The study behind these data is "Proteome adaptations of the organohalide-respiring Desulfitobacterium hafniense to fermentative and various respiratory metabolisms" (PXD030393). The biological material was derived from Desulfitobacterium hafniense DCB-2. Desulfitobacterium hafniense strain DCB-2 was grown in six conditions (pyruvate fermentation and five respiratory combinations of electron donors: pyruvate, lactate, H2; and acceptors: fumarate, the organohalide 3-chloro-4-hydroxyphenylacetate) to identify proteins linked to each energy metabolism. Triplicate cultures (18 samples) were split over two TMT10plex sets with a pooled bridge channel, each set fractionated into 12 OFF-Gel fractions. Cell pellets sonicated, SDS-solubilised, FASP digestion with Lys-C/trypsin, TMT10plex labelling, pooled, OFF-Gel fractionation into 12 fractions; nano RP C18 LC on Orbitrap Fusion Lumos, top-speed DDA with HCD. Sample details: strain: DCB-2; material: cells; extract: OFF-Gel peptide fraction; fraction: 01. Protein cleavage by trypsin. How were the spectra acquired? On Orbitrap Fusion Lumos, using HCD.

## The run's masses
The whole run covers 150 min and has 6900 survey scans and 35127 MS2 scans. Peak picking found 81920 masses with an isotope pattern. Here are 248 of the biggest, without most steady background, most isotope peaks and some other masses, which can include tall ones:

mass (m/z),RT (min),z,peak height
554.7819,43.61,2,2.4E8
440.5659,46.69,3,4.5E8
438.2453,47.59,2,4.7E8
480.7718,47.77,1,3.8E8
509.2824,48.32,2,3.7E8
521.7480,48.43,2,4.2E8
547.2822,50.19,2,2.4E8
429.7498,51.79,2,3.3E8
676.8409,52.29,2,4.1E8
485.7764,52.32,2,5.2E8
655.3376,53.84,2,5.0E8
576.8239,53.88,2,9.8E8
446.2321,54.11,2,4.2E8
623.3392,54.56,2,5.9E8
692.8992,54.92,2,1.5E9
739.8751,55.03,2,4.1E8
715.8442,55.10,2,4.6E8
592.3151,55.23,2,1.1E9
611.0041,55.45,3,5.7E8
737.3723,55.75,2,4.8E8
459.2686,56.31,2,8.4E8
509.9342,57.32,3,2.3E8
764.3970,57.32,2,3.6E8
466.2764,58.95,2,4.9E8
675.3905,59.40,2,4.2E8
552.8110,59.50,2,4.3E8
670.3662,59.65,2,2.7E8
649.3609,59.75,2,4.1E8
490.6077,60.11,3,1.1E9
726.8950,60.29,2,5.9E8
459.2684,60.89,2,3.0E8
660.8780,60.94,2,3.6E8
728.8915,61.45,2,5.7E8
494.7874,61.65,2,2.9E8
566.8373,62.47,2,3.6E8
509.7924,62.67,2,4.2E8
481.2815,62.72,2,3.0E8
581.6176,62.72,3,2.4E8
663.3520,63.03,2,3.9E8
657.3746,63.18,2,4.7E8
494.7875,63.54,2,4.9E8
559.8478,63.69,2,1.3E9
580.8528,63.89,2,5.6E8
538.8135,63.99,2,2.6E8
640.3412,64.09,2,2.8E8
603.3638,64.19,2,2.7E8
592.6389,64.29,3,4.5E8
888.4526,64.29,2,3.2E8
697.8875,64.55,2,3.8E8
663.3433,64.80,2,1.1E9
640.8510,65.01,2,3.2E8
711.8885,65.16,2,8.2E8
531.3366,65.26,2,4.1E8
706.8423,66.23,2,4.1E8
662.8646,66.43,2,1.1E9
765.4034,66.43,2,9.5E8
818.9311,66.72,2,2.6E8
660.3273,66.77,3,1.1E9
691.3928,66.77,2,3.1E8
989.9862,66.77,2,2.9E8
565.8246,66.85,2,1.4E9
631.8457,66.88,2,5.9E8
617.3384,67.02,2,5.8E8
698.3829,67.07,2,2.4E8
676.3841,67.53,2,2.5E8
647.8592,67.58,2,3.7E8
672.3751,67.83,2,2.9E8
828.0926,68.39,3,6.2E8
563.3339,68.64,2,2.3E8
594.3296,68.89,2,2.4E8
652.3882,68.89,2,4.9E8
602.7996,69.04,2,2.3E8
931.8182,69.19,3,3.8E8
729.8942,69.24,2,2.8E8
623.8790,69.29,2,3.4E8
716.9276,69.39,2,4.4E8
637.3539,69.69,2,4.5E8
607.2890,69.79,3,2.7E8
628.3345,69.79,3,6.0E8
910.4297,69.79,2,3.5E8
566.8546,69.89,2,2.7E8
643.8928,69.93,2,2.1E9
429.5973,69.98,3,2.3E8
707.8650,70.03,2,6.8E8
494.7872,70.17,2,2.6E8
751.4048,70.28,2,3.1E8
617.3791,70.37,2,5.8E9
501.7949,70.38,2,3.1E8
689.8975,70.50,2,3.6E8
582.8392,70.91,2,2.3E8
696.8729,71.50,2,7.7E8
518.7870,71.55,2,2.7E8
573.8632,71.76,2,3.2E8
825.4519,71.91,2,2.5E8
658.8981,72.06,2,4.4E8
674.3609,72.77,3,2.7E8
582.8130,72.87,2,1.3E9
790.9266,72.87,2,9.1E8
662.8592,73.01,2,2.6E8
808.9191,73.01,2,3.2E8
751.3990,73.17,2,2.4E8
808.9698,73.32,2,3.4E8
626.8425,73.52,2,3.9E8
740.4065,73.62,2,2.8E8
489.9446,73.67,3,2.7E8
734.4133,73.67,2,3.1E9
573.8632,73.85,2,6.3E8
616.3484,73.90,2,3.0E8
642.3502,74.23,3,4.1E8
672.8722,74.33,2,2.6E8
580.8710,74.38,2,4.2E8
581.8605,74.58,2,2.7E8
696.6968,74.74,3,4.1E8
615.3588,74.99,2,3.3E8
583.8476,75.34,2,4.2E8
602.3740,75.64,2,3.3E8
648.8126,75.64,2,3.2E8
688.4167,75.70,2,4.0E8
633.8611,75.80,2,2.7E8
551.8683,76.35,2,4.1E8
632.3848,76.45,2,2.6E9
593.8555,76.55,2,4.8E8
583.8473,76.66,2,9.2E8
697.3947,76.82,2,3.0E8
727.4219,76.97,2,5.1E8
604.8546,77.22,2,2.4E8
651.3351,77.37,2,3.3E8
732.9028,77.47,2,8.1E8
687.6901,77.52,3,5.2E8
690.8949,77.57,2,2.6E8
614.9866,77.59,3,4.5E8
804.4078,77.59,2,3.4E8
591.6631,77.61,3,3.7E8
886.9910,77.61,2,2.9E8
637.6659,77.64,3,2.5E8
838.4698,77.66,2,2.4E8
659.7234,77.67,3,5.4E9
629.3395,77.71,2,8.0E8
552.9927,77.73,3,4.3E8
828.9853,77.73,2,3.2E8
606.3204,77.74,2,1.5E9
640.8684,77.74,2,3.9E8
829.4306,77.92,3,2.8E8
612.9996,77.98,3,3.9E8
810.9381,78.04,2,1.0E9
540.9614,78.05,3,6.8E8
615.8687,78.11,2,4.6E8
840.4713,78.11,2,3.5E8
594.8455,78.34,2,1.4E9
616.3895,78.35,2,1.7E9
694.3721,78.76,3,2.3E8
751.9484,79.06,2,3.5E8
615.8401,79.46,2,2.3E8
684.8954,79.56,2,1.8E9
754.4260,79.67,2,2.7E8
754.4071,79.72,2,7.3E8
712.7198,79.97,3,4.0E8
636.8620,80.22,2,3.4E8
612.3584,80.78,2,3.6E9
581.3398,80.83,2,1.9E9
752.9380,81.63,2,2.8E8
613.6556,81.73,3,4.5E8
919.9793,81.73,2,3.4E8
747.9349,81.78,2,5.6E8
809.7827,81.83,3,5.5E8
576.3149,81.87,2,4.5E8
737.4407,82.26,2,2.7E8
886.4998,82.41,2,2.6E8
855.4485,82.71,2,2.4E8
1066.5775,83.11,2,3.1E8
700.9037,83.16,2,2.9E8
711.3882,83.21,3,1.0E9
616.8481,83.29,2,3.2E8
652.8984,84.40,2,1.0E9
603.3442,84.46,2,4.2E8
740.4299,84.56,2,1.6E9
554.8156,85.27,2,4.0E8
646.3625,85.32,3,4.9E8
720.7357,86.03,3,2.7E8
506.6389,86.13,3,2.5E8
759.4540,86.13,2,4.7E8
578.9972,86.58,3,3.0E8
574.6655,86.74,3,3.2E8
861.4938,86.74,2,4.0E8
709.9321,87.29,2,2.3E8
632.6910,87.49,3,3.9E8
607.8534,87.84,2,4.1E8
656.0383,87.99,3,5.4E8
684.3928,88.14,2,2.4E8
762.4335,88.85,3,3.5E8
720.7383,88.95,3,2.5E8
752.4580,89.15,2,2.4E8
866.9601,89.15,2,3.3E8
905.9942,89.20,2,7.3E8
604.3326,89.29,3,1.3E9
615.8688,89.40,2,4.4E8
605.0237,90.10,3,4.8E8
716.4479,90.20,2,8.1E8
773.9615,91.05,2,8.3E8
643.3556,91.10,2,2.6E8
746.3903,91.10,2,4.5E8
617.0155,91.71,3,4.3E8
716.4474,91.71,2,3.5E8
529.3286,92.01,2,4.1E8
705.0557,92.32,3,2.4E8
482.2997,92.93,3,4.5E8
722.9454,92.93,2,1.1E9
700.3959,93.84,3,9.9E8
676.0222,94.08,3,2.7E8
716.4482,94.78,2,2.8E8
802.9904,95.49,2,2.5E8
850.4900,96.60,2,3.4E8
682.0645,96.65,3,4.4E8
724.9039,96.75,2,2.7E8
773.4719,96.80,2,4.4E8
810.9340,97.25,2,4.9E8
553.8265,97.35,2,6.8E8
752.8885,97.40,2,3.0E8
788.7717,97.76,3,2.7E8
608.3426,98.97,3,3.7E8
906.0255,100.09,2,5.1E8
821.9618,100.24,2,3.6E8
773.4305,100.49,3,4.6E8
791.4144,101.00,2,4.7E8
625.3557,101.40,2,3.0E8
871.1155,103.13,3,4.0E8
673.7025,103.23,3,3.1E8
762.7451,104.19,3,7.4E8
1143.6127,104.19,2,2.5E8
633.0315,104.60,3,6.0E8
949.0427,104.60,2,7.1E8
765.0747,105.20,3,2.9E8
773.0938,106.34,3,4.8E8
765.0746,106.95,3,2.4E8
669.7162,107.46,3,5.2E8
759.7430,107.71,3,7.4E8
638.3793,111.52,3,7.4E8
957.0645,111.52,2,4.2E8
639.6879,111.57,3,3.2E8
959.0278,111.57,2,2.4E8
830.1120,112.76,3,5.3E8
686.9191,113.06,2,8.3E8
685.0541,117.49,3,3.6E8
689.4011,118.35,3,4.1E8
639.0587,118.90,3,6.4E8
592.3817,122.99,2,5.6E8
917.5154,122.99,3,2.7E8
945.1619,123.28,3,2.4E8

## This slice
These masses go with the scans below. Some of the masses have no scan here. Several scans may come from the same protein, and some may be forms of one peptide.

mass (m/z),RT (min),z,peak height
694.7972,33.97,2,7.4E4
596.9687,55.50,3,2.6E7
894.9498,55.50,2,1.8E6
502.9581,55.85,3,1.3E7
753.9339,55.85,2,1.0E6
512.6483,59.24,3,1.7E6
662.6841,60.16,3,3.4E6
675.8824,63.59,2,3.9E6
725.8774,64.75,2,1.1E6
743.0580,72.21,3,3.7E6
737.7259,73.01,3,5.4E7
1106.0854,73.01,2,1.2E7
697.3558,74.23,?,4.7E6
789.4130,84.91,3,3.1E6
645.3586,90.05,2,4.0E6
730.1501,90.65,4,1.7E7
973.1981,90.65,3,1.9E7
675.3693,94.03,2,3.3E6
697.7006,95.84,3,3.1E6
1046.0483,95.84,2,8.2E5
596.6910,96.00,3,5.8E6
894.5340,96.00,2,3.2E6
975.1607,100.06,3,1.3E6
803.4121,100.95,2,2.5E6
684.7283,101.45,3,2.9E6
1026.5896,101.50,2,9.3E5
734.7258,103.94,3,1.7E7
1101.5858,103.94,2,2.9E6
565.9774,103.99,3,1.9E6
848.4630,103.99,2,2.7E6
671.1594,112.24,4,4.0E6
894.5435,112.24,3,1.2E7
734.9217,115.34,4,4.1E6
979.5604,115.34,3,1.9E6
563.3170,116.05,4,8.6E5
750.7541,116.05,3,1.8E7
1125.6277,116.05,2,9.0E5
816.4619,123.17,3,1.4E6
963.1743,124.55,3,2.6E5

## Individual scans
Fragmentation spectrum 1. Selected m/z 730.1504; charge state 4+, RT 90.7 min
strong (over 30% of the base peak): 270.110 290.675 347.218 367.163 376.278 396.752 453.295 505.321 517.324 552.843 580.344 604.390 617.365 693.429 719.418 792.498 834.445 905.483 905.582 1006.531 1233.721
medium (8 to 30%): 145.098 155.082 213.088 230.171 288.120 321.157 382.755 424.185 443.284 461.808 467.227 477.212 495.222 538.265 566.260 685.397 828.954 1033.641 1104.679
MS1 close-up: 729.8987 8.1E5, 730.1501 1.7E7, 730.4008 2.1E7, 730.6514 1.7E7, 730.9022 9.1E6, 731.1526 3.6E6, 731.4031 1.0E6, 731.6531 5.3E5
Ion assignments: 376.278 y1, 505.321 y2, 604.390 y3, 719.418 y4, 834.445 y5, 905.483 y6, 1006.531 y7, 443.284 b3, 580.344 b4, 290.675 b4^2, 693.429 b5, 347.218 b5^2, 792.498 b6, 396.752 b6^2, 905.582 b7, 453.295 b7^2, 1033.641 b8, 517.324 b8^2, 1104.679 b9, 552.843 b9^2, 1233.721 b10, 617.365 b10^2, 828.954 b15^2, 685.397 b12-H2O^2, 155.082 int PG, 213.088 int PD, 270.110 int GPD, 288.120 int TAD, 367.163 int PGPD, 424.185 int PGPDG, 495.222 int PGPDGA, 230.171 tag ion
Best candidate: [+229.1629]-GGVHLVLQAEPGPDGAAITADDVEK[+229.1629] (0.99)
Source protein: Multifunctional fusion protein (secD, B8FQU8)

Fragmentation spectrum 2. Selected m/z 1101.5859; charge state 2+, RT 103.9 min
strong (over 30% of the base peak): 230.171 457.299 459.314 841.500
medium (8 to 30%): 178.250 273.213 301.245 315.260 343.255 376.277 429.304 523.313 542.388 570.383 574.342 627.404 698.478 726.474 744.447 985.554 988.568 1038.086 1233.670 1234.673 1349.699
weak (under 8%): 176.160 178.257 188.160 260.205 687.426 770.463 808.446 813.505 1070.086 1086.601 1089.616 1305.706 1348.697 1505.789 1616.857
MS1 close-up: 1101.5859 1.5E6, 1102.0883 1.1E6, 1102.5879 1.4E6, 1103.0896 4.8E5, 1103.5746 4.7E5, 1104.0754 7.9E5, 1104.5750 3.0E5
Ion assignments: 376.277 y1, 523.313 y2, 343.255 b1, 457.299 b2, 570.383 b3, 627.404 b4, 726.474 b5, 841.500 b6, 988.568 b7, 1089.616 b8, 459.314 y2-CH4SO, 574.342 y3-CH4SO, 687.426 y4-CH4SO, 315.260 a1, 429.304 a2, 542.388 a3, 698.478 a5, 813.505 a6, 230.171 tag ion
Best candidate: [+229.1629]-LNLGVDFTGGTM[+15.9949]LDM[+15.9949]K[+229.1629] (0.99)
Source protein: Multifunctional fusion protein (secD, B8FQU8)

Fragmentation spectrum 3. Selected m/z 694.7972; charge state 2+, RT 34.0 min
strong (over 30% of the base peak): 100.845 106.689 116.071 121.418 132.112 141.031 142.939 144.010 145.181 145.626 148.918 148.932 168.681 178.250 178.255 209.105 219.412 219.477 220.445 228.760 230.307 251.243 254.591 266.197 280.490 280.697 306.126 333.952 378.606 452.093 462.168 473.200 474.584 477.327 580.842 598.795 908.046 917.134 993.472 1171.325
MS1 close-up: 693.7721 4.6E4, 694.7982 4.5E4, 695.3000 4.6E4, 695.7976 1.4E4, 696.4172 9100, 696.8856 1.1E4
Ion assignments: -
Best candidate: not identified

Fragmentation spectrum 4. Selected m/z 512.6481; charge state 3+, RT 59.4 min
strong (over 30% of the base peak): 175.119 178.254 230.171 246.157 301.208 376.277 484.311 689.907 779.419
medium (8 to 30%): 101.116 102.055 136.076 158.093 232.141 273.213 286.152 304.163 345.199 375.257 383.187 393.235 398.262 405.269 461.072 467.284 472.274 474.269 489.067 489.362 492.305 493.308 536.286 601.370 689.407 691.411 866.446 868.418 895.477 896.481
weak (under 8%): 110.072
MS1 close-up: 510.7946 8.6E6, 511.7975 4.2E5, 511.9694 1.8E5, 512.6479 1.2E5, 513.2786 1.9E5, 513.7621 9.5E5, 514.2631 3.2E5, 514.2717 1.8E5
Ion assignments: 376.277 y1, 246.157 y2^2, 474.269 y2-NH3, 102.055 E immonium, 230.171 tag ion
Best candidate: [+229.1629]-ESLK[+229.1629]EDK[+229.1629] (0.85); else something else (0.15)
Source protein: Multifunctional fusion protein (secD, B8FQU8)

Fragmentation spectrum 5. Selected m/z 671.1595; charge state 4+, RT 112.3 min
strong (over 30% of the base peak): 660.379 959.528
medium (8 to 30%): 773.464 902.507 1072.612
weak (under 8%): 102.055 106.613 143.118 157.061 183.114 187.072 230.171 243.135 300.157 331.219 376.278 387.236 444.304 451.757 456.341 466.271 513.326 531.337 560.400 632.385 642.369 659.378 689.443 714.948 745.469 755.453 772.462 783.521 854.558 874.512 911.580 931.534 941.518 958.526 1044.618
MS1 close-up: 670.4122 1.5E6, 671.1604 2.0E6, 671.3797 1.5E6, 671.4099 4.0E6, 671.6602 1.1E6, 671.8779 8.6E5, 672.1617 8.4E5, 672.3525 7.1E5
Ion assignments: 376.278 y1, 560.400 y3, 689.443 y4, 714.948 y9^2, 772.462 y10^2, 456.341 b2, 783.521 b5, 854.558 b6, 911.580 b7, 102.055 E immonium, 230.171 tag ion
Best candidate: [+229.1629]-IIVDLAGVQDPDK[+229.1629]AVEALK[+229.1629] (0.90)
Source protein: Multifunctional fusion protein (secD, B8FQU8)

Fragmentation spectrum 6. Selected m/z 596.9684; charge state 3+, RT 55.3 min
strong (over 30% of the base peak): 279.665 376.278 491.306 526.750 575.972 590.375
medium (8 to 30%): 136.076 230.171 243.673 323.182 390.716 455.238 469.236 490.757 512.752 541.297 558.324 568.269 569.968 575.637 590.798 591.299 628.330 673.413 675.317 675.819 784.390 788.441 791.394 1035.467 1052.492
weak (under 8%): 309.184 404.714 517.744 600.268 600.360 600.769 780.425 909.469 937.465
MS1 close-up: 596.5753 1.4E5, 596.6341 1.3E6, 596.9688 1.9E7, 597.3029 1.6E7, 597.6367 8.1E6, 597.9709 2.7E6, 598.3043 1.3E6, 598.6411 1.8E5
Ion assignments: 376.278 y1, 491.306 y2, 590.375 y3, 558.324 b3, 279.665 b3^2, 323.182 b4^2, 404.714 b5^2, 937.465 b6, 469.236 b6^2, 1052.492 b7, 526.750 b7^2, 600.268 b8^2, 673.413 y4-CH4SO, 788.441 y5-CH4SO, 541.297 b3-NH3, 628.330 b4-NH3, 791.394 b5-NH3, 1035.467 b7-NH3, 517.744 b7-H2O^2, 909.469 a6, 575.637 precursor-CH4SO^3, 591.299 precursor-NH3^3, 136.076 Y immonium, 230.171 tag ion, 600.769 b8^2+i
Best candidate: [+229.1629]-RGDSYEDM[+15.9949]VDK[+229.1629] (0.99)
Source protein: Multifunctional fusion protein (secD, B8FQU8)

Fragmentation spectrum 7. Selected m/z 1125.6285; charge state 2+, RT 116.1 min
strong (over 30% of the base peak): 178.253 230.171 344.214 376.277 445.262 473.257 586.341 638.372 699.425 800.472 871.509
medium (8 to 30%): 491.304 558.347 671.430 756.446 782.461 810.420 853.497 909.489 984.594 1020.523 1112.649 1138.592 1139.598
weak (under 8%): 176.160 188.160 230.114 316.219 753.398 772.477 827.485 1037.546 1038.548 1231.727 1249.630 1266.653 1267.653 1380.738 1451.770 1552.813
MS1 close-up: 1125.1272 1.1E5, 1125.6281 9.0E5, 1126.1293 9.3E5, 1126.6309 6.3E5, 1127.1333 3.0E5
Ion assignments: 376.277 y1, 491.304 y2, 638.372 y3, 753.398 y4, 810.420 y5, 909.489 y6, 1037.546 y7, 1138.592 y8, 1266.653 y9, 344.214 b1, 473.257 b2, 586.341 b3, 699.425 b4, 800.472 b5, 871.509 b6, 984.594 b7, 1112.649 b8, 1020.523 y7-NH3, 1249.630 y9-NH3, 782.461 b5-H2O, 853.497 b6-H2O, 316.219 a1, 445.262 a2, 558.347 a3, 671.430 a4, 772.477 a5, 230.114 int QT, 230.171 tag ion, 1139.598 y8+i, 1267.653 y9+i
Best candidate: [+229.1629]-NELLTALQTQVGDFDK[+229.1629] (0.99)
Source protein: Multifunctional fusion protein (secD, B8FQU8)

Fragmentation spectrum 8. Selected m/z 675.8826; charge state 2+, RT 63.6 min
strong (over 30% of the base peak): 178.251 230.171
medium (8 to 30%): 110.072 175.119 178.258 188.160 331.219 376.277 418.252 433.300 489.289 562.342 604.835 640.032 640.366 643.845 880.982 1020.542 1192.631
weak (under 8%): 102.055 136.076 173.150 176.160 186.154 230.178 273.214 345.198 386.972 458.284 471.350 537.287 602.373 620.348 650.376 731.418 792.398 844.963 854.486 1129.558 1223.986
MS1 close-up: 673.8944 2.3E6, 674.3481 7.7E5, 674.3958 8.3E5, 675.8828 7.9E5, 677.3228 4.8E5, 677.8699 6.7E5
Ion assignments: 376.277 y1, 620.348 y3, 1020.542 y7, 331.219 b1, 418.252 b2, 489.289 b3, 602.373 b4, 731.418 b5, 102.055 E immonium, 230.171 tag ion
Best candidate: [+229.1629]-TSALEEDK[+229.1629] (0.99)
Source protein: Multifunctional fusion protein (secD, B8FQU8)

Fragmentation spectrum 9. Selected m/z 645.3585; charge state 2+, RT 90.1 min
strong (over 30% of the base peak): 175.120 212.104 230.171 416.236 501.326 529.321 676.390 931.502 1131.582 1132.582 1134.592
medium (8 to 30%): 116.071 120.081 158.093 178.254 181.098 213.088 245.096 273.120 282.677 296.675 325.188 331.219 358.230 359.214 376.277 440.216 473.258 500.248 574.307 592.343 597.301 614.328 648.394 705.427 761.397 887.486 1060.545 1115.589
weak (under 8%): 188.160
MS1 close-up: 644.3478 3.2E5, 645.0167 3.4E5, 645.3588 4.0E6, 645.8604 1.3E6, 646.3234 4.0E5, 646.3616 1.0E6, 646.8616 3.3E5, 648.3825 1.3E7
Ion assignments: 175.120 y1, 614.328 y5, 761.397 y6, 931.502 y8, 359.214 b1, 416.236 b2, 529.321 b3, 676.390 b4, 887.486 b6, 1115.589 b8, 158.093 y1-NH3, 273.120 y2-NH3, 500.248 y4-NH3, 597.301 y5-NH3, 331.219 a1, 501.326 a3, 648.394 a4, 212.104 int PN, 325.188 int PNL, 440.216 int PNLD, 120.081 F immonium, 230.171 tag ion
Best candidate: [+229.1629]-EGLFPNLDR (0.99)
Source protein: Transcriptional regulator, MerR family (Dhaf_3923, B8FSF0)

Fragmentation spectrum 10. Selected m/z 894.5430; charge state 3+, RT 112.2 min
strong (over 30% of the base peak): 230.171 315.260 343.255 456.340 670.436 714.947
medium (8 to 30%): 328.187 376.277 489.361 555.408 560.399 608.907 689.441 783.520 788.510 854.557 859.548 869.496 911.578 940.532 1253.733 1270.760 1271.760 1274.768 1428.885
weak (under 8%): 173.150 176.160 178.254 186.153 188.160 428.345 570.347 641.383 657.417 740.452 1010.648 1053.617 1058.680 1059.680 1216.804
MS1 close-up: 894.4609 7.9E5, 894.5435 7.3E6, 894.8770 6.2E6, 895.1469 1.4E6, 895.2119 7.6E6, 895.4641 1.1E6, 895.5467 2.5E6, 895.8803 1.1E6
Same neutral mass as scan 5, at another charge and at about the same time. Recurring here: scan 5's b2, b5, b6, b7, y1, y3, y4 and y9^2.
Ion assignments: 376.277 y1, 489.361 y2, 560.399 y3, 689.441 y4, 788.510 y5, 859.548 y6, 1216.804 y7, 608.907 y7^2, 1428.885 y9, 714.947 y9^2, 343.255 b1, 456.340 b2, 555.408 b3, 670.436 b4, 783.520 b5, 854.557 b6, 911.578 b7, 1010.648 b8, 1253.733 b10, 657.417 y8-H2O^2, 315.260 a1, 428.345 a2, 328.187 int IVD, 570.347 int PDK[+229.1629], 641.383 int PDK[+229.1629]A, 740.452 int PDK[+229.1629]AV, 869.496 int PDK[+229.1629]AVE, 230.171 tag ion
Best candidate: [+229.1629]-IIVDLAGVQDPDK[+229.1629]AVEALK[+229.1629] (0.99)
Source protein: Multifunctional fusion protein (secD, B8FQU8)

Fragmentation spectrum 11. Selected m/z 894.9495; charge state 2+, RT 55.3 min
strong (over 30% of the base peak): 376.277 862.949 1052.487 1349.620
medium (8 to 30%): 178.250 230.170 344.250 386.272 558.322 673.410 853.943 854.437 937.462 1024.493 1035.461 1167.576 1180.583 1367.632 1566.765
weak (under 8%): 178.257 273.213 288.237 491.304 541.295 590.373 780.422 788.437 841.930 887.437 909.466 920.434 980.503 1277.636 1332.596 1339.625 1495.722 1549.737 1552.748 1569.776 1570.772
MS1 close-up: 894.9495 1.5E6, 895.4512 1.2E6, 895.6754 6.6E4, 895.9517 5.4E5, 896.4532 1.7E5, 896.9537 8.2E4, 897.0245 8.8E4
Same neutral mass as scan 6, at another charge and at about the same time. Shared peaks include scan 6's b3, b6, b7, y1, y2 and y3.
Ion assignments: 376.277 y1, 491.304 y2, 590.373 y3, 386.272 b1, 558.322 b3, 937.462 b6, 1052.487 b7, 673.410 y4-CH4SO, 788.437 y5-CH4SO, 1167.576 y8-CH4SO, 1339.625 y10-CH4SO, 541.295 b3-NH3, 920.434 b6-NH3, 1035.461 b7-NH3, 1349.620 b10-CH4SO, 909.466 a6, 1024.493 a7, 862.949 precursor-CH4SO^2, 230.170 tag ion
Best candidate: [+229.1629]-RGDSYEDM[+15.9949]VDK[+229.1629] (0.99)
Source protein: Multifunctional fusion protein (secD, B8FQU8)

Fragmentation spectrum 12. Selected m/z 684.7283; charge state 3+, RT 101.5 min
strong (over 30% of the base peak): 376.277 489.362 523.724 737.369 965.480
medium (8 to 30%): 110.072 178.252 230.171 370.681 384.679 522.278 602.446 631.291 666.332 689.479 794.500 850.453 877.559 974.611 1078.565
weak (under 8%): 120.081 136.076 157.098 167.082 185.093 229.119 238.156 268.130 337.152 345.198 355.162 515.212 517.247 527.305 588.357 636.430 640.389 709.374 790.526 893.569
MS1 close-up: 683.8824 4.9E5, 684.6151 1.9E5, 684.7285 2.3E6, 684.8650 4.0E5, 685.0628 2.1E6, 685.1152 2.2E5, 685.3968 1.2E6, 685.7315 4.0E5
Ion assignments: 376.277 y1, 489.362 y2, 602.446 y3, 689.479 y4, 790.526 y5, 877.559 y6, 974.611 y7, 522.278 b2, 666.332 b4, 737.369 b5, 850.453 b6, 965.480 b7, 1078.565 b8, 709.374 a5, 157.098 int PS-CO, 167.082 int PS-H2O, 185.093 int PS, 229.119 int LD, 136.076 Y immonium, 230.171 tag ion
Best candidate: [+229.1629]-YESGALDIPSTSLIK[+229.1629] (0.99)
Source protein: Transcriptional regulator, XRE family (Dhaf_0656, B8FVT5)

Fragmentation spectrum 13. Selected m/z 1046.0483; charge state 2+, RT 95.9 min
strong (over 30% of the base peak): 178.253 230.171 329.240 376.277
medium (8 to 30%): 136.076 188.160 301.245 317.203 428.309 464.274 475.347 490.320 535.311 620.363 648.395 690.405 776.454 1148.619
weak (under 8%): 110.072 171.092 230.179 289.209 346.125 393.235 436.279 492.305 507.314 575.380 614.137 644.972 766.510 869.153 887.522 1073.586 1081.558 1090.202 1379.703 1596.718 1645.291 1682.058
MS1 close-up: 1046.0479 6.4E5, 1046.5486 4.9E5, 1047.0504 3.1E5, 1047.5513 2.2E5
Ion assignments: 376.277 y1, 490.320 y2, 317.203 b1, 464.274 b2, 535.311 b3, 648.395 b4, 776.454 b6, 1379.703 y11-CH4SO, 1073.586 b9-CH4SO, 289.209 a1, 436.279 a2, 507.314 a3, 136.076 Y immonium, 230.171 tag ion
Best candidate: [+229.1629]-SFAIGAVM[+15.9949]DVYSDNK[+229.1629] (0.99)
Source protein: Chromosome segregation ATPase-like protein (Dhaf_0670, B8FVU9)

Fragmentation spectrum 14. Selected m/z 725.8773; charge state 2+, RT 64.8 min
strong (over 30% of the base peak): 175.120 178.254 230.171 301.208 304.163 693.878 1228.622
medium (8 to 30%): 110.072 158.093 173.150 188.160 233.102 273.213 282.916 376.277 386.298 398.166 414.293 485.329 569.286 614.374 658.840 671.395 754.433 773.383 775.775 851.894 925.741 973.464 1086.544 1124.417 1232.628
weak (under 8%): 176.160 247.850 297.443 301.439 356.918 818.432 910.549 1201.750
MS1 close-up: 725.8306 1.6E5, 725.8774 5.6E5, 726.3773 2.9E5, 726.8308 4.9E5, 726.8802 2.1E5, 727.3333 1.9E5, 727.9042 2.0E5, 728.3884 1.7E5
Ion assignments: 175.120 y1, 304.163 y2, 301.208 b1, 414.293 b2, 485.329 b3, 614.374 b4, 671.395 b5, 818.432 b6, 158.093 y1-NH3, 773.383 y7-CH4SO, 973.464 y9-CH4SO, 1086.544 y10-CH4SO, 754.433 b6-CH4SO, 273.213 a1, 386.298 a2, 693.878 precursor-CH4SO^2, 230.171 tag ion
Best candidate: [+229.1629]-AIAEGM[+15.9949]LSEER (0.98)
Source protein: Small ribosomal subunit biogenesis GTPase RsgA (rsgA, B8FYJ7)

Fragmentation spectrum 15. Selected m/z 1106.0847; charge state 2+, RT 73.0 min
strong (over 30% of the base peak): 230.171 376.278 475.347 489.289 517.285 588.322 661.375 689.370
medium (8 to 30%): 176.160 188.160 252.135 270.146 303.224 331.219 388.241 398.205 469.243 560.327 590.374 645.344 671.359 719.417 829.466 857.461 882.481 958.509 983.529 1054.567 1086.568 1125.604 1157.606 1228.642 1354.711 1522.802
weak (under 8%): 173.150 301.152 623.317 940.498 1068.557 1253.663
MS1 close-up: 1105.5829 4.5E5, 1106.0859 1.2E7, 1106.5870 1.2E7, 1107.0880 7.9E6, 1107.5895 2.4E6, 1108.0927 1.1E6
Ion assignments: 376.278 y1, 475.347 y2, 590.374 y3, 719.417 y4, 882.481 y5, 983.529 y6, 1054.567 y7, 1125.604 y8, 1253.663 y9, 1354.711 y10, 1522.802 y12, 331.219 b1, 388.241 b2, 517.285 b3, 588.322 b4, 689.370 b5, 857.461 b7, 958.509 b8, 1086.568 b9, 1157.606 b10, 1228.642 b11, 671.359 b5-H2O, 940.498 b8-H2O, 1068.557 b9-H2O, 303.224 a1, 489.289 a3, 560.327 a4, 661.375 a5, 829.466 a7, 252.135 int ATP-H2O, 270.146 int ATP, 301.152 int ATQ, 398.205 int PATQ, 469.243 int PATQA, 230.171 tag ion
Best candidate: [+229.1629]-TGEATPATQAATYEDVK[+229.1629] (0.99)
Source protein: Multifunctional fusion protein (secD, B8FQU8)

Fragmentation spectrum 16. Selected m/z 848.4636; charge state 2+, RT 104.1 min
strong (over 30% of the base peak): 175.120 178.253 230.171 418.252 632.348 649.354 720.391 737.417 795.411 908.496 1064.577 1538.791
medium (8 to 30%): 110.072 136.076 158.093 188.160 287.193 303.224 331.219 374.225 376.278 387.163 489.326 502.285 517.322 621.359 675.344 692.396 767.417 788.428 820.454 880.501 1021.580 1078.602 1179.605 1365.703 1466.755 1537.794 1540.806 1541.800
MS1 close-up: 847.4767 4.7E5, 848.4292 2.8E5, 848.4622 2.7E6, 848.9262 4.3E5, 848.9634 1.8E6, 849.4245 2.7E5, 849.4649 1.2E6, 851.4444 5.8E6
Ion assignments: 175.120 y1, 675.344 y6, 788.428 y7, 1064.577 y9, 1179.605 y10, 1365.703 y12, 331.219 b1, 418.252 b2, 517.322 b3, 632.348 b4, 795.411 b5, 908.496 b6, 1021.580 b7, 1078.602 b8, 158.093 y1-NH3, 387.163 y3-NH3, 303.224 a1, 489.326 a3, 767.417 a5, 880.501 a6, 136.076 Y immonium, 230.171 tag ion
Best candidate: [+229.1629]-TSVDYLLGLTNDR (0.99)
Source protein: Transcriptional regulator, XRE family (Dhaf_0656, B8FVT5)

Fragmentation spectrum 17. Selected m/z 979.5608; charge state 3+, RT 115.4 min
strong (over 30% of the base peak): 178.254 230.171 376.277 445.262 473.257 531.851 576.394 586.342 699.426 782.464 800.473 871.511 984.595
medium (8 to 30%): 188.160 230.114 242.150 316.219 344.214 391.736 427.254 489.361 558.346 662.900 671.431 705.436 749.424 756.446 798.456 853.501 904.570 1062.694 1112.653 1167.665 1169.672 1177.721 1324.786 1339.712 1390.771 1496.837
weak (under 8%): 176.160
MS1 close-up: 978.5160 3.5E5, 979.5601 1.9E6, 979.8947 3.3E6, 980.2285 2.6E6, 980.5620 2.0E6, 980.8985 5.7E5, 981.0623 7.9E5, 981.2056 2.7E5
Compared with scan 7, this peptide measures about 686.42 Da heavier. Recurring here: that scan's b2, b3, b4, b5, b6, b7, b8 and y1. Shifted by that mass: scan 7's y2 to 1177.721 (y6 here), y3 to 1324.786 (y7 here), y5 to 1496.837 (y9 here).
Ion assignments: 376.277 y1, 489.361 y2, 576.394 y3, 705.436 y4, 1062.694 y5, 531.851 y5^2, 1177.721 y6, 1324.786 y7, 662.900 y7^2, 1496.837 y9, 798.456 y10^2, 344.214 b1, 473.257 b2, 586.342 b3, 699.426 b4, 800.473 b5, 871.511 b6, 984.595 b7, 1112.653 b8, 1167.665 y17-NH3^2, 782.464 b5-H2O, 853.501 b6-H2O, 316.219 a1, 445.262 a2, 558.346 a3, 671.431 a4, 230.114 int QT, 242.150 int LQ, 230.171 tag ion
Best candidate: [+229.1629]-NELLTALQTQVGDFDK[+229.1629]ESLK[+229.1629] (0.99)
Source protein: Multifunctional fusion protein (secD, B8FQU8)

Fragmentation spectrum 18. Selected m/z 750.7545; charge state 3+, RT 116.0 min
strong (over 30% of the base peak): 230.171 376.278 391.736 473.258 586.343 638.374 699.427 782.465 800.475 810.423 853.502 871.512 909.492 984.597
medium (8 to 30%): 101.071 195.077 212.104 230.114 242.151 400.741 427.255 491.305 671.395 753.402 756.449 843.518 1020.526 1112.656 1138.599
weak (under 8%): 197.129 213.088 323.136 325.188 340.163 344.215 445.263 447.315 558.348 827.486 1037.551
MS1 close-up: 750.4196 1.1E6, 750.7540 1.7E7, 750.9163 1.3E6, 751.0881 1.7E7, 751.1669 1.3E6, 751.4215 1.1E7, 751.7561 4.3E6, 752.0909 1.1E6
Same neutral mass as scan 7, at another charge and at about the same time. Shared peaks include scan 7's y1, y2, y3, y4, y5, y6, y7 and y8.
Ion assignments: 376.278 y1, 491.305 y2, 638.374 y3, 753.402 y4, 810.423 y5, 909.492 y6, 1037.551 y7, 1138.599 y8, 344.215 b1, 473.258 b2, 586.343 b3, 699.427 b4, 800.475 b5, 871.512 b6, 984.597 b7, 1112.656 b8, 1020.526 y7-NH3, 782.465 b5-H2O, 853.502 b6-H2O, 445.263 a2, 558.348 a3, 843.518 a6, 212.104 int QT-H2O, 230.114 int QT, 242.151 int LQ, 101.071 Q immonium, 230.171 tag ion
Best candidate: [+229.1629]-NELLTALQTQVGDFDK[+229.1629] (0.99)
Source protein: Multifunctional fusion protein (secD, B8FQU8)

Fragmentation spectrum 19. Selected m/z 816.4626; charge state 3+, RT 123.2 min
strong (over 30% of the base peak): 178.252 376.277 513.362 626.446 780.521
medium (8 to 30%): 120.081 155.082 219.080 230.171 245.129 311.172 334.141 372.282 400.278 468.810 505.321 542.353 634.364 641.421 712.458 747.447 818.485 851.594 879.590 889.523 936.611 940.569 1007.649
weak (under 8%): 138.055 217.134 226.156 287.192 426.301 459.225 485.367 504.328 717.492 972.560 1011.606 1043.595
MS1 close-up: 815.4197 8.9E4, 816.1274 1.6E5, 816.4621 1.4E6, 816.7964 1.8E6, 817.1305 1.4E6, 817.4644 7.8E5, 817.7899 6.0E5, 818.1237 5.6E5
Ion assignments: 376.277 y1, 505.321 y2, 634.364 y3, 747.447 y4, 818.485 y5, 889.523 y6, 287.192 b1, 400.278 b2, 513.362 b3, 626.446 b4, 780.521 b6, 879.590 b7, 936.611 b8, 1007.649 b9, 972.560 y7-CH4SO, 1043.595 y8-CH4SO, 372.282 a2, 485.367 a3, 851.594 a7, 155.082 int PG, 219.080 int AM[+15.9949], 311.172 int PGVG, 334.141 int FAD, 120.081 F immonium, 230.171 tag ion
Best candidate: [+229.1629]-GIILPGVGAFADAM[+15.9949]AALEEK[+229.1629] (0.99)
Source protein: Imidazole glycerol phosphate synthase subunit HisH (hisH, B8FP22)

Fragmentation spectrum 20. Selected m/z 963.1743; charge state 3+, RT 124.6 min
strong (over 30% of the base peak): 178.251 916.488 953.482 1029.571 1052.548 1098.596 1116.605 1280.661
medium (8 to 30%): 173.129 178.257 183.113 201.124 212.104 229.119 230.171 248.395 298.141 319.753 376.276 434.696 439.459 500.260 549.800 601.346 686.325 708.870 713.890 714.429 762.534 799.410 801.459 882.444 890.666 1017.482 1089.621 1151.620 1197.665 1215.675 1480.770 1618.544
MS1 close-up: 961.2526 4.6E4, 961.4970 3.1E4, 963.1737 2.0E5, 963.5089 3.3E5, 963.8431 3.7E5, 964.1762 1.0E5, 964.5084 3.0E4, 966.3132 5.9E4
Ion assignments: 500.260 y4, 686.325 y6, 799.410 y7, 1017.482 y9, 601.346 b3, 714.429 b4, 801.459 b5, 916.488 b6, 1029.571 b7, 1116.605 b8, 1215.675 b9, 882.444 y8-CH4SO, 953.482 y9-CH4SO, 1052.548 y10-CH4SO, 1151.620 y11-CH4SO, 1280.661 y12-CH4SO, 1098.596 b8-H2O, 1197.665 b9-H2O, 173.129 int IS-CO, 183.113 int IS-H2O, 201.124 int IS, 229.119 int DL, 230.171 tag ion
Best candidate: [+229.1629]-IEEISDLSVQTVEVVAM[+15.9949]LGEHSTR (0.90)
Source protein: Methyl-accepting chemotaxis sensory transducer (Dhaf_0686, B8FVW4)

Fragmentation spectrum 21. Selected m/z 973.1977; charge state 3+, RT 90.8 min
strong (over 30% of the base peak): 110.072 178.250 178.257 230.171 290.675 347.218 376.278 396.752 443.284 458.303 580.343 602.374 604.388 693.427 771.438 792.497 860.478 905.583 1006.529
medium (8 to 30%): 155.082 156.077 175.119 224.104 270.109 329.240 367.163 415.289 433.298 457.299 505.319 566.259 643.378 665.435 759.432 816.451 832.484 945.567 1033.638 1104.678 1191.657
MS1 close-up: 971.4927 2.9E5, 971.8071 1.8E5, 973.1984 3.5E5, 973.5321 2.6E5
Same neutral mass as scan 1, in a different charge state and at about the same time. The peaks in common include that scan's b6^2, b7, b8, b9, y1, y2, y3 and y7.
Ion assignments: 376.278 y1, 505.319 y2, 604.388 y3, 1006.529 y7, 443.284 b3, 580.343 b4, 290.675 b4^2, 693.427 b5, 347.218 b5^2, 792.497 b6, 396.752 b6^2, 905.583 b7, 1033.638 b8, 1104.678 b9, 415.289 a3, 665.435 a5, 155.082 int PG, 270.109 int GPD, 367.163 int PGPD, 110.072 H immonium, 230.171 tag ion
Best candidate: [+229.1629]-GGVHLVLQAEPGPDGAAITADDVEK[+229.1629] (0.90)
Source protein: Multifunctional fusion protein (secD, B8FQU8)

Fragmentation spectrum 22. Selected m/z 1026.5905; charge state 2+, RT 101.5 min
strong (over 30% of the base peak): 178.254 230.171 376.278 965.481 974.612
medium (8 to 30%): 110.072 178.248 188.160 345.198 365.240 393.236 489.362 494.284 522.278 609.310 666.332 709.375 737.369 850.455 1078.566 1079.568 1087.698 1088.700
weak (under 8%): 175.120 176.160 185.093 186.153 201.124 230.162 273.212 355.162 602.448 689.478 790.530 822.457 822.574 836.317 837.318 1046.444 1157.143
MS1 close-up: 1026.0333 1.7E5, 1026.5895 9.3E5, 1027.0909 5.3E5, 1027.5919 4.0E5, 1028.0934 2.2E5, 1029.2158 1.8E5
The same neutral mass as scan 12, in a different charge state and at about the same time. Shared peaks include that scan's b7, b8, y1, y2, y3, y4, y5 and y7.
Ion assignments: 376.278 y1, 489.362 y2, 602.448 y3, 689.478 y4, 790.530 y5, 974.612 y7, 1087.698 y8, 393.236 b1, 522.278 b2, 609.310 b3, 666.332 b4, 737.369 b5, 850.455 b6, 965.481 b7, 1078.566 b8, 365.240 a1, 494.284 a2, 709.375 a5, 822.457 a6, 185.093 int PS, 201.124 int SL, 230.171 tag ion, 1088.700 y8+i
Best candidate: [+229.1629]-YESGALDIPSTSLIK[+229.1629] (0.99)
Source protein: Transcriptional regulator, XRE family (Dhaf_0656, B8FVT5)

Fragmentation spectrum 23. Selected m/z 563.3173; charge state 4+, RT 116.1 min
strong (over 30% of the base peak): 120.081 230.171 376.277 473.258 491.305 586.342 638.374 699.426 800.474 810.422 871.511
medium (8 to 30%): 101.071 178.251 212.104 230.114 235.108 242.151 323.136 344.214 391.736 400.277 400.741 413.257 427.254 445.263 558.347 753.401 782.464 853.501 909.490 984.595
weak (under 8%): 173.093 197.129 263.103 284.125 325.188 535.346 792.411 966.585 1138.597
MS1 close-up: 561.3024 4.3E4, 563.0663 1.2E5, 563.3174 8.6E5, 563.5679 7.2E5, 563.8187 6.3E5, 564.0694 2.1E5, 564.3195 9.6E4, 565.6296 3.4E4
The same neutral mass as scan 18, at another charge and at about the same time. The peaks in common include scan 18's b7, y1, y2, y3, y4, y5, y6 and y8.
Ion assignments: 376.277 y1, 491.305 y2, 638.374 y3, 753.401 y4, 810.422 y5, 909.490 y6, 1138.597 y8, 344.214 b1, 473.258 b2, 586.342 b3, 699.426 b4, 800.474 b5, 871.511 b6, 984.595 b7, 792.411 y5-H2O, 782.464 b5-H2O, 853.501 b6-H2O, 966.585 b7-H2O, 445.263 a2, 558.347 a3, 173.093 int TA, 212.104 int QT-H2O, 230.114 int QT, 235.108 int DF-CO, 242.151 int LQ, 263.103 int DF, 101.071 Q immonium, 120.081 F immonium, 230.171 tag ion
Best candidate: [+229.1629]-NELLTALQTQVGDFDK[+229.1629] (0.99)
Source protein: Multifunctional fusion protein (secD, B8FQU8)

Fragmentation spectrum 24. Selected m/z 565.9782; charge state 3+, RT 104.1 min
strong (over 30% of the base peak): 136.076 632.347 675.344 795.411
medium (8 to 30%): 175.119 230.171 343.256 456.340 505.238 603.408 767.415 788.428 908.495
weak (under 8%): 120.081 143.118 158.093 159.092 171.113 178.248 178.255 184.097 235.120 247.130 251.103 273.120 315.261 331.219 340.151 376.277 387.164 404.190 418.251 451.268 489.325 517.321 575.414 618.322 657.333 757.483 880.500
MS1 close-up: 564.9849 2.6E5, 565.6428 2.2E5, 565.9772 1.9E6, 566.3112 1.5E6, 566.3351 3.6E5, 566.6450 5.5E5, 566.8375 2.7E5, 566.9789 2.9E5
Same neutral mass as scan 16, in a different charge state and at about the same time. The peaks in common include scan 16's b2, b3, b4, b5, b6, y1, y6 and y7.
Ion assignments: 175.119 y1, 404.190 y3, 505.238 y4, 618.322 y5, 675.344 y6, 788.428 y7, 331.219 b1, 418.251 b2, 517.321 b3, 632.347 b4, 795.411 b5, 908.495 b6, 158.093 y1-NH3, 273.120 y2-NH3, 387.164 y3-NH3, 657.333 y6-H2O, 489.325 a3, 767.415 a5, 880.500 a6, 143.118 int LG-CO, 171.113 int LG, 136.076 Y immonium, 230.171 tag ion
Best candidate: [+229.1629]-TSVDYLLGLTNDR (0.99)
Source protein: Transcriptional regulator, XRE family (Dhaf_0656, B8FVT5)

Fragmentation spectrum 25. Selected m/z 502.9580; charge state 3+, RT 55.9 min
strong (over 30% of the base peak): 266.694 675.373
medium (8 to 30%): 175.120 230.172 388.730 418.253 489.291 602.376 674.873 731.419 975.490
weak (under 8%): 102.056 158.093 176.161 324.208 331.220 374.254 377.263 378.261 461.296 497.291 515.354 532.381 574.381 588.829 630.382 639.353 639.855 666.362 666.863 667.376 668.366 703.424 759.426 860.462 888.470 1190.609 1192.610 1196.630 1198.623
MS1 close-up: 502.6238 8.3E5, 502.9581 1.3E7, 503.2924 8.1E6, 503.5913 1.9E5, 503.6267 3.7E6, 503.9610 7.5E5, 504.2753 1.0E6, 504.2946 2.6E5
Relative to scan 8, the neutral mass is about 156.10 Da heavier. Recurring here: that scan's b1, b2, b3, b4 and b5. Shifted by that mass: that scan's y1 to 532.381 (y2 here).
Ion assignments: 175.120 y1, 532.381 y2, 266.694 y2^2, 324.208 y3^2, 388.730 y4^2, 588.829 y8^2, 331.220 b1, 418.253 b2, 489.291 b3, 602.376 b4, 731.419 b5, 860.462 b6, 975.490 b7, 158.093 y1-NH3, 515.354 y2-NH3, 630.382 y3-NH3, 759.426 y4-NH3, 888.470 y5-NH3, 461.296 a3, 574.381 a4, 703.424 a5, 102.056 E immonium, 230.172 tag ion
Best candidate: [+229.1629]-TSALEEDK[+229.1629]R (0.99)
Source protein: Multifunctional fusion protein (secD, B8FQU8)

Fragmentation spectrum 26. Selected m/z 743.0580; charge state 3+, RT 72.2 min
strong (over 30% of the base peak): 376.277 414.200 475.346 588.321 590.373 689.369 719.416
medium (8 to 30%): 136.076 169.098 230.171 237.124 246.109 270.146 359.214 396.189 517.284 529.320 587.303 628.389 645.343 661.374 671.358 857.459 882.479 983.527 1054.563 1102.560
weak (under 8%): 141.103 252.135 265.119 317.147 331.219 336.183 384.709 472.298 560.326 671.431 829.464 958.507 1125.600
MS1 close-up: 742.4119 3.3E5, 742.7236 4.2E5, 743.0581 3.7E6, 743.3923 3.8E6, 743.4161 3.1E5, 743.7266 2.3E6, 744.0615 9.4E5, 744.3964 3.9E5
Ion assignments: -
Best candidate: not identified

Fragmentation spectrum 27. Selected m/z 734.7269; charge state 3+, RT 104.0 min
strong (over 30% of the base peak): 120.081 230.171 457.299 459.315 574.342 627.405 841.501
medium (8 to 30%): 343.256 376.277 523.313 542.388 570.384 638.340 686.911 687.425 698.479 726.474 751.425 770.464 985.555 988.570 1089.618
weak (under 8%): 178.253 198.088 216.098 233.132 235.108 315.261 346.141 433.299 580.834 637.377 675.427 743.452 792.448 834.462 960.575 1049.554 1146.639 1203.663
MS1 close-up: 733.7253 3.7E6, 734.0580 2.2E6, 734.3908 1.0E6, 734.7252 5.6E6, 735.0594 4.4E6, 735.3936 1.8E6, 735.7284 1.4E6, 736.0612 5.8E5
The same neutral mass as scan 2, in a different charge state and at about the same time. Shared peaks include scan 2's b3, b4, b5, b6, b7, b8, y1 and y2.
Ion assignments: 376.277 y1, 523.313 y2, 638.340 y3, 751.425 y4, 343.256 b1, 457.299 b2, 570.384 b3, 627.405 b4, 726.474 b5, 841.501 b6, 988.570 b7, 1089.618 b8, 1146.639 b9, 1203.663 b10, 459.315 y2-CH4SO, 574.342 y3-CH4SO, 687.425 y4-CH4SO, 834.462 y5-CH4SO, 1049.554 y8-CH4SO, 315.261 a1, 542.388 a3, 698.479 a5, 960.575 a7, 198.088 int TGG-H2O, 216.098 int TGG, 120.081 F immonium, 230.171 tag ion
Best candidate: [+229.1629]-LNLGVDFTGGTM[+15.9949]LDM[+15.9949]K[+229.1629] (0.99)
Source protein: Multifunctional fusion protein (secD, B8FQU8)

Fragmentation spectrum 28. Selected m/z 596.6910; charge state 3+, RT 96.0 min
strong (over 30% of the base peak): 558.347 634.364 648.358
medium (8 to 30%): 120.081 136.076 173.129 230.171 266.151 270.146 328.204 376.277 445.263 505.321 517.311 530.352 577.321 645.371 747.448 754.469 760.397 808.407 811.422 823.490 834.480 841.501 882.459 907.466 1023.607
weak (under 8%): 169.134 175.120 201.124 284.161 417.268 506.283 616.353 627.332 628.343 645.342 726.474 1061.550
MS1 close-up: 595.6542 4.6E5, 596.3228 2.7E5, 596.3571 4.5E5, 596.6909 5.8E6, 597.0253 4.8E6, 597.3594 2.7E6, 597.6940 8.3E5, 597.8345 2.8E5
Ion assignments: 376.277 y1, 505.321 y2, 634.364 y3, 747.448 y4, 834.480 y5, 445.263 b3, 558.347 b4, 754.469 b6, 841.501 b7, 616.353 y3-H2O, 823.490 b7-H2O, 1023.607 b9-H2O, 417.268 a3, 530.352 a4, 726.474 a6, 173.129 int SL-CO, 201.124 int SL, 266.151 int PVS-H2O, 284.161 int PVS, 230.171 tag ion
Best candidate: [+229.1629]-SGALPVSLSIEEK[+229.1629] (0.99)
Source protein: Multifunctional fusion protein (secD, B8FQU8)
Likely co-fragmented peptide: [+229.1629]-EFAAYAFDQASIAR, charge 3, m/z 596.98; its peaks: 175.120 y1, 506.283 b2, 517.311 y5, 577.321 b3, 645.371 y6, 648.358 b4, 760.397 y7, 811.422 b5, 882.459 b6, 907.466 y8

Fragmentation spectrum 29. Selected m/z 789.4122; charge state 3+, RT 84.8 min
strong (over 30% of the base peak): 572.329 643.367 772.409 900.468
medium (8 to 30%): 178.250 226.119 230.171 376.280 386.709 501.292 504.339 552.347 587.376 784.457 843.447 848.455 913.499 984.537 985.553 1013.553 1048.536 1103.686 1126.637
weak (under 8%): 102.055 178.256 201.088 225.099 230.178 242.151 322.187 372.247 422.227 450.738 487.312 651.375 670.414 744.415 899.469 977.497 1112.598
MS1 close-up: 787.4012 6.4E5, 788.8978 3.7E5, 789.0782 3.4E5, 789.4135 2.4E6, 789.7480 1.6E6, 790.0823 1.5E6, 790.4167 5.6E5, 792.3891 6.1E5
Ion assignments: 376.280 y1, 504.339 y2, 651.375 y3, 372.247 b2, 501.292 b3, 572.329 b4, 643.367 b5, 772.409 b6, 843.447 b7, 900.468 b8, 1013.553 b9, 1126.637 b10, 487.312 y2-NH3, 587.376 y3-CH4SO, 848.455 y5-CH4SO, 977.497 y6-CH4SO, 1048.536 y7-CH4SO, 744.415 a6, 985.553 a9, 201.088 int AE, 242.151 int LQ, 102.055 E immonium, 230.171 tag ion
Best candidate: [+229.1629]-AAEAAEAGLLQAENM[+15.9949]M[+15.9949]QK[+229.1629] (0.99)
Source protein: Methyl-accepting chemotaxis sensory transducer (Dhaf_0686, B8FVW4)

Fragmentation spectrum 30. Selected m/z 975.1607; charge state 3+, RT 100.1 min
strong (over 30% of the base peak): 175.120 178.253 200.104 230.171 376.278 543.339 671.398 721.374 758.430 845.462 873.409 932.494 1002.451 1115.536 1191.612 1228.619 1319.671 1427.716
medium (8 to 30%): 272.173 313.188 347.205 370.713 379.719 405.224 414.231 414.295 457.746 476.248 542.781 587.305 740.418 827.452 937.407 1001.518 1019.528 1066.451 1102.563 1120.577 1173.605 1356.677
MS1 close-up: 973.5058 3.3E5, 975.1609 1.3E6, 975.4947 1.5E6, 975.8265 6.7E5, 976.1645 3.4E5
Ion assignments: 175.120 y1, 347.205 y3, 476.248 y4, 937.407 y8, 1066.451 y9, 414.295 b2, 543.339 b3, 671.398 b4, 758.430 b5, 845.462 b6, 932.494 b7, 1019.528 b8, 1120.577 b9, 1191.612 b10, 1319.671 b11, 873.409 y8-CH4SO, 1002.451 y9-CH4SO, 1115.536 y10-CH4SO, 1228.619 y11-CH4SO, 1356.677 y12-CH4SO, 1427.716 y13-CH4SO, 740.418 b5-H2O, 827.452 b6-H2O, 1001.518 b8-H2O, 1102.563 b9-H2O, 1173.605 b10-H2O, 200.104 int AQ, 313.188 int AQI, 230.171 tag ion
Best candidate: [+229.1629]-LAEQSSSSTAQIAQLIEGM[+15.9949]QEETAR (0.99)
Source protein: Methyl-accepting chemotaxis sensory transducer (Dhaf_0686, B8FVW4)

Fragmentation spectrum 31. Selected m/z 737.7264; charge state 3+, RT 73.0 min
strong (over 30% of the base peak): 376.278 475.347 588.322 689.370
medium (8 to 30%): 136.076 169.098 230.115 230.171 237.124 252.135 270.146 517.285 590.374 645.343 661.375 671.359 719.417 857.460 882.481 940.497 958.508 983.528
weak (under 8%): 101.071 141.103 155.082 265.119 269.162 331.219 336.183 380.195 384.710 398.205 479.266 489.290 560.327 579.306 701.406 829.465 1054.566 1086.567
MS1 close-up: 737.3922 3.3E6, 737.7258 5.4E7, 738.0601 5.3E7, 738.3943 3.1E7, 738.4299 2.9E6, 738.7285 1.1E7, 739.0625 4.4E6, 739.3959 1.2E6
Same neutral mass as scan 15, in a different charge state and at about the same time. Recurring here: scan 15's b9, y1, y2, y3, y4, y5, y6 and y7.
Ion assignments: 376.278 y1, 475.347 y2, 590.374 y3, 719.417 y4, 882.481 y5, 983.528 y6, 1054.566 y7, 331.219 b1, 517.285 b3, 588.322 b4, 689.370 b5, 857.460 b7, 958.508 b8, 1086.567 b9, 701.406 y4-H2O, 671.359 b5-H2O, 940.497 b8-H2O, 489.290 a3, 560.327 a4, 661.375 a5, 829.465 a7, 141.103 int PA-CO, 169.098 int PA, 230.115 int TQ, 237.124 int TY-CO, 252.135 int ATP-H2O, 265.119 int TY, 270.146 int ATP, 398.205 int PATQ, 101.071 Q immonium, 136.076 Y immonium, 230.171 tag ion
Best candidate: [+229.1629]-TGEATPATQAATYEDVK[+229.1629] (0.99)
Source protein: Multifunctional fusion protein (secD, B8FQU8)

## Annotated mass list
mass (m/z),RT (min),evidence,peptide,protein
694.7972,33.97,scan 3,no label,-
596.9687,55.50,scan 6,[+229.1629]-RGDSYEDM[+15.9949]VDK[+229.1629],secD
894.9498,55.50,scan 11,[+229.1629]-RGDSYEDM[+15.9949]VDK[+229.1629],secD
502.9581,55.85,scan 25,[+229.1629]-TSALEEDK[+229.1629]R,secD
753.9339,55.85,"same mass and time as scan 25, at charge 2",[+229.1629]-TSALEEDK[+229.1629]R,secD
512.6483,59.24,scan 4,[+229.1629]-ESLK[+229.1629]EDK[+229.1629],secD
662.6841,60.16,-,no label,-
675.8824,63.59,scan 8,[+229.1629]-TSALEEDK[+229.1629],secD
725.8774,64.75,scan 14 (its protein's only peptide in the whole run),[+229.1629]-AIAEGM[+15.9949]LSEER,rsgA (rests on one peptide)
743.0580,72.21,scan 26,no label,-
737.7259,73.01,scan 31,[+229.1629]-TGEATPATQAATYEDVK[+229.1629],secD
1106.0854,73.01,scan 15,[+229.1629]-TGEATPATQAATYEDVK[+229.1629],secD
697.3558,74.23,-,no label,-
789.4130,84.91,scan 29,[+229.1629]-AAEAAEAGLLQAENM[+15.9949]M[+15.9949]QK[+229.1629],Methyl-accepting chemotaxis sensory transducer (B8FVW4)
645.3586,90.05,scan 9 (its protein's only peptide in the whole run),[+229.1629]-EGLFPNLDR,"Transcriptional regulator, MerR family (B8FSF0) (rests on one peptide)"
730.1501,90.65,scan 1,[+229.1629]-GGVHLVLQAEPGPDGAAITADDVEK[+229.1629],secD
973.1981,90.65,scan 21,[+229.1629]-GGVHLVLQAEPGPDGAAITADDVEK[+229.1629],secD
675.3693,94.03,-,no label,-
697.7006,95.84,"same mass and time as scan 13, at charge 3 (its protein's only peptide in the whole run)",[+229.1629]-SFAIGAVM[+15.9949]DVYSDNK[+229.1629],Chromosome segregation ATPase-like protein (B8FVU9) (rests on one peptide)
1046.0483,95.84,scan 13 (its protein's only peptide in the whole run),[+229.1629]-SFAIGAVM[+15.9949]DVYSDNK[+229.1629],Chromosome segregation ATPase-like protein (B8FVU9) (rests on one peptide)
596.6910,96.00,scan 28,[+229.1629]-SGALPVSLSIEEK[+229.1629],secD
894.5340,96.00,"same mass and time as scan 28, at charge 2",[+229.1629]-SGALPVSLSIEEK[+229.1629],secD
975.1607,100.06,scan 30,[+229.1629]-LAEQSSSSTAQIAQLIEGM[+15.9949]QEETAR,Methyl-accepting chemotaxis sensory transducer (B8FVW4)
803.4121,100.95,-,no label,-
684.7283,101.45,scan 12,[+229.1629]-YESGALDIPSTSLIK[+229.1629],"Transcriptional regulator, XRE family (B8FVT5)"
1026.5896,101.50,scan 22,[+229.1629]-YESGALDIPSTSLIK[+229.1629],"Transcriptional regulator, XRE family (B8FVT5)"
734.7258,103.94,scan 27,[+229.1629]-LNLGVDFTGGTM[+15.9949]LDM[+15.9949]K[+229.1629],secD
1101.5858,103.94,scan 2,[+229.1629]-LNLGVDFTGGTM[+15.9949]LDM[+15.9949]K[+229.1629],secD
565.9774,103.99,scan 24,[+229.1629]-TSVDYLLGLTNDR,"Transcriptional regulator, XRE family (B8FVT5)"
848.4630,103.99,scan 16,[+229.1629]-TSVDYLLGLTNDR,"Transcriptional regulator, XRE family (B8FVT5)"
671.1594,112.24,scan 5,[+229.1629]-IIVDLAGVQDPDK[+229.1629]AVEALK[+229.1629],secD
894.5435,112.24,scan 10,[+229.1629]-IIVDLAGVQDPDK[+229.1629]AVEALK[+229.1629],secD
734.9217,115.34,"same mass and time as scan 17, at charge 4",[+229.1629]-NELLTALQTQVGDFDK[+229.1629]ESLK[+229.1629],secD
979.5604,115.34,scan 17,[+229.1629]-NELLTALQTQVGDFDK[+229.1629]ESLK[+229.1629],secD
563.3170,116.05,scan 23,[+229.1629]-NELLTALQTQVGDFDK[+229.1629],secD
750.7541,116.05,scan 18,[+229.1629]-NELLTALQTQVGDFDK[+229.1629],secD
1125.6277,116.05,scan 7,[+229.1629]-NELLTALQTQVGDFDK[+229.1629],secD
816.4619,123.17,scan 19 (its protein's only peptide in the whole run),[+229.1629]-GIILPGVGAFADAM[+15.9949]AALEEK[+229.1629],hisH (rests on one peptide)
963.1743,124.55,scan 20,[+229.1629]-IEEISDLSVQTVEVVAM[+15.9949]LGEHSTR,Methyl-accepting chemotaxis sensory transducer (B8FVW4)

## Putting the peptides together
- Scans 1, 2, 4, 5, 6, 7, 8, 10, 11, 15, 17, 18, 21, 23, 25, 27, 28 and 31: 11 peptides of Multifunctional fusion protein (secD, B8FQU8). These scans cover residues 42-66, 94-112, 214-226, 416-432, 468-483, 520-551 and 648-658 of its 735 residues.
- Scans 12, 16, 22 and 24: 2 peptides of Transcriptional regulator, XRE family (Dhaf_0656, B8FVT5). These scans cover residues 34-48 and 55-67 of its 71 residues.
- Scans 20, 29 and 30: 3 peptides of Methyl-accepting chemotaxis sensory transducer (Dhaf_0686, B8FVW4). These scans cover residues 199-240 and 286-310 of its 425 residues.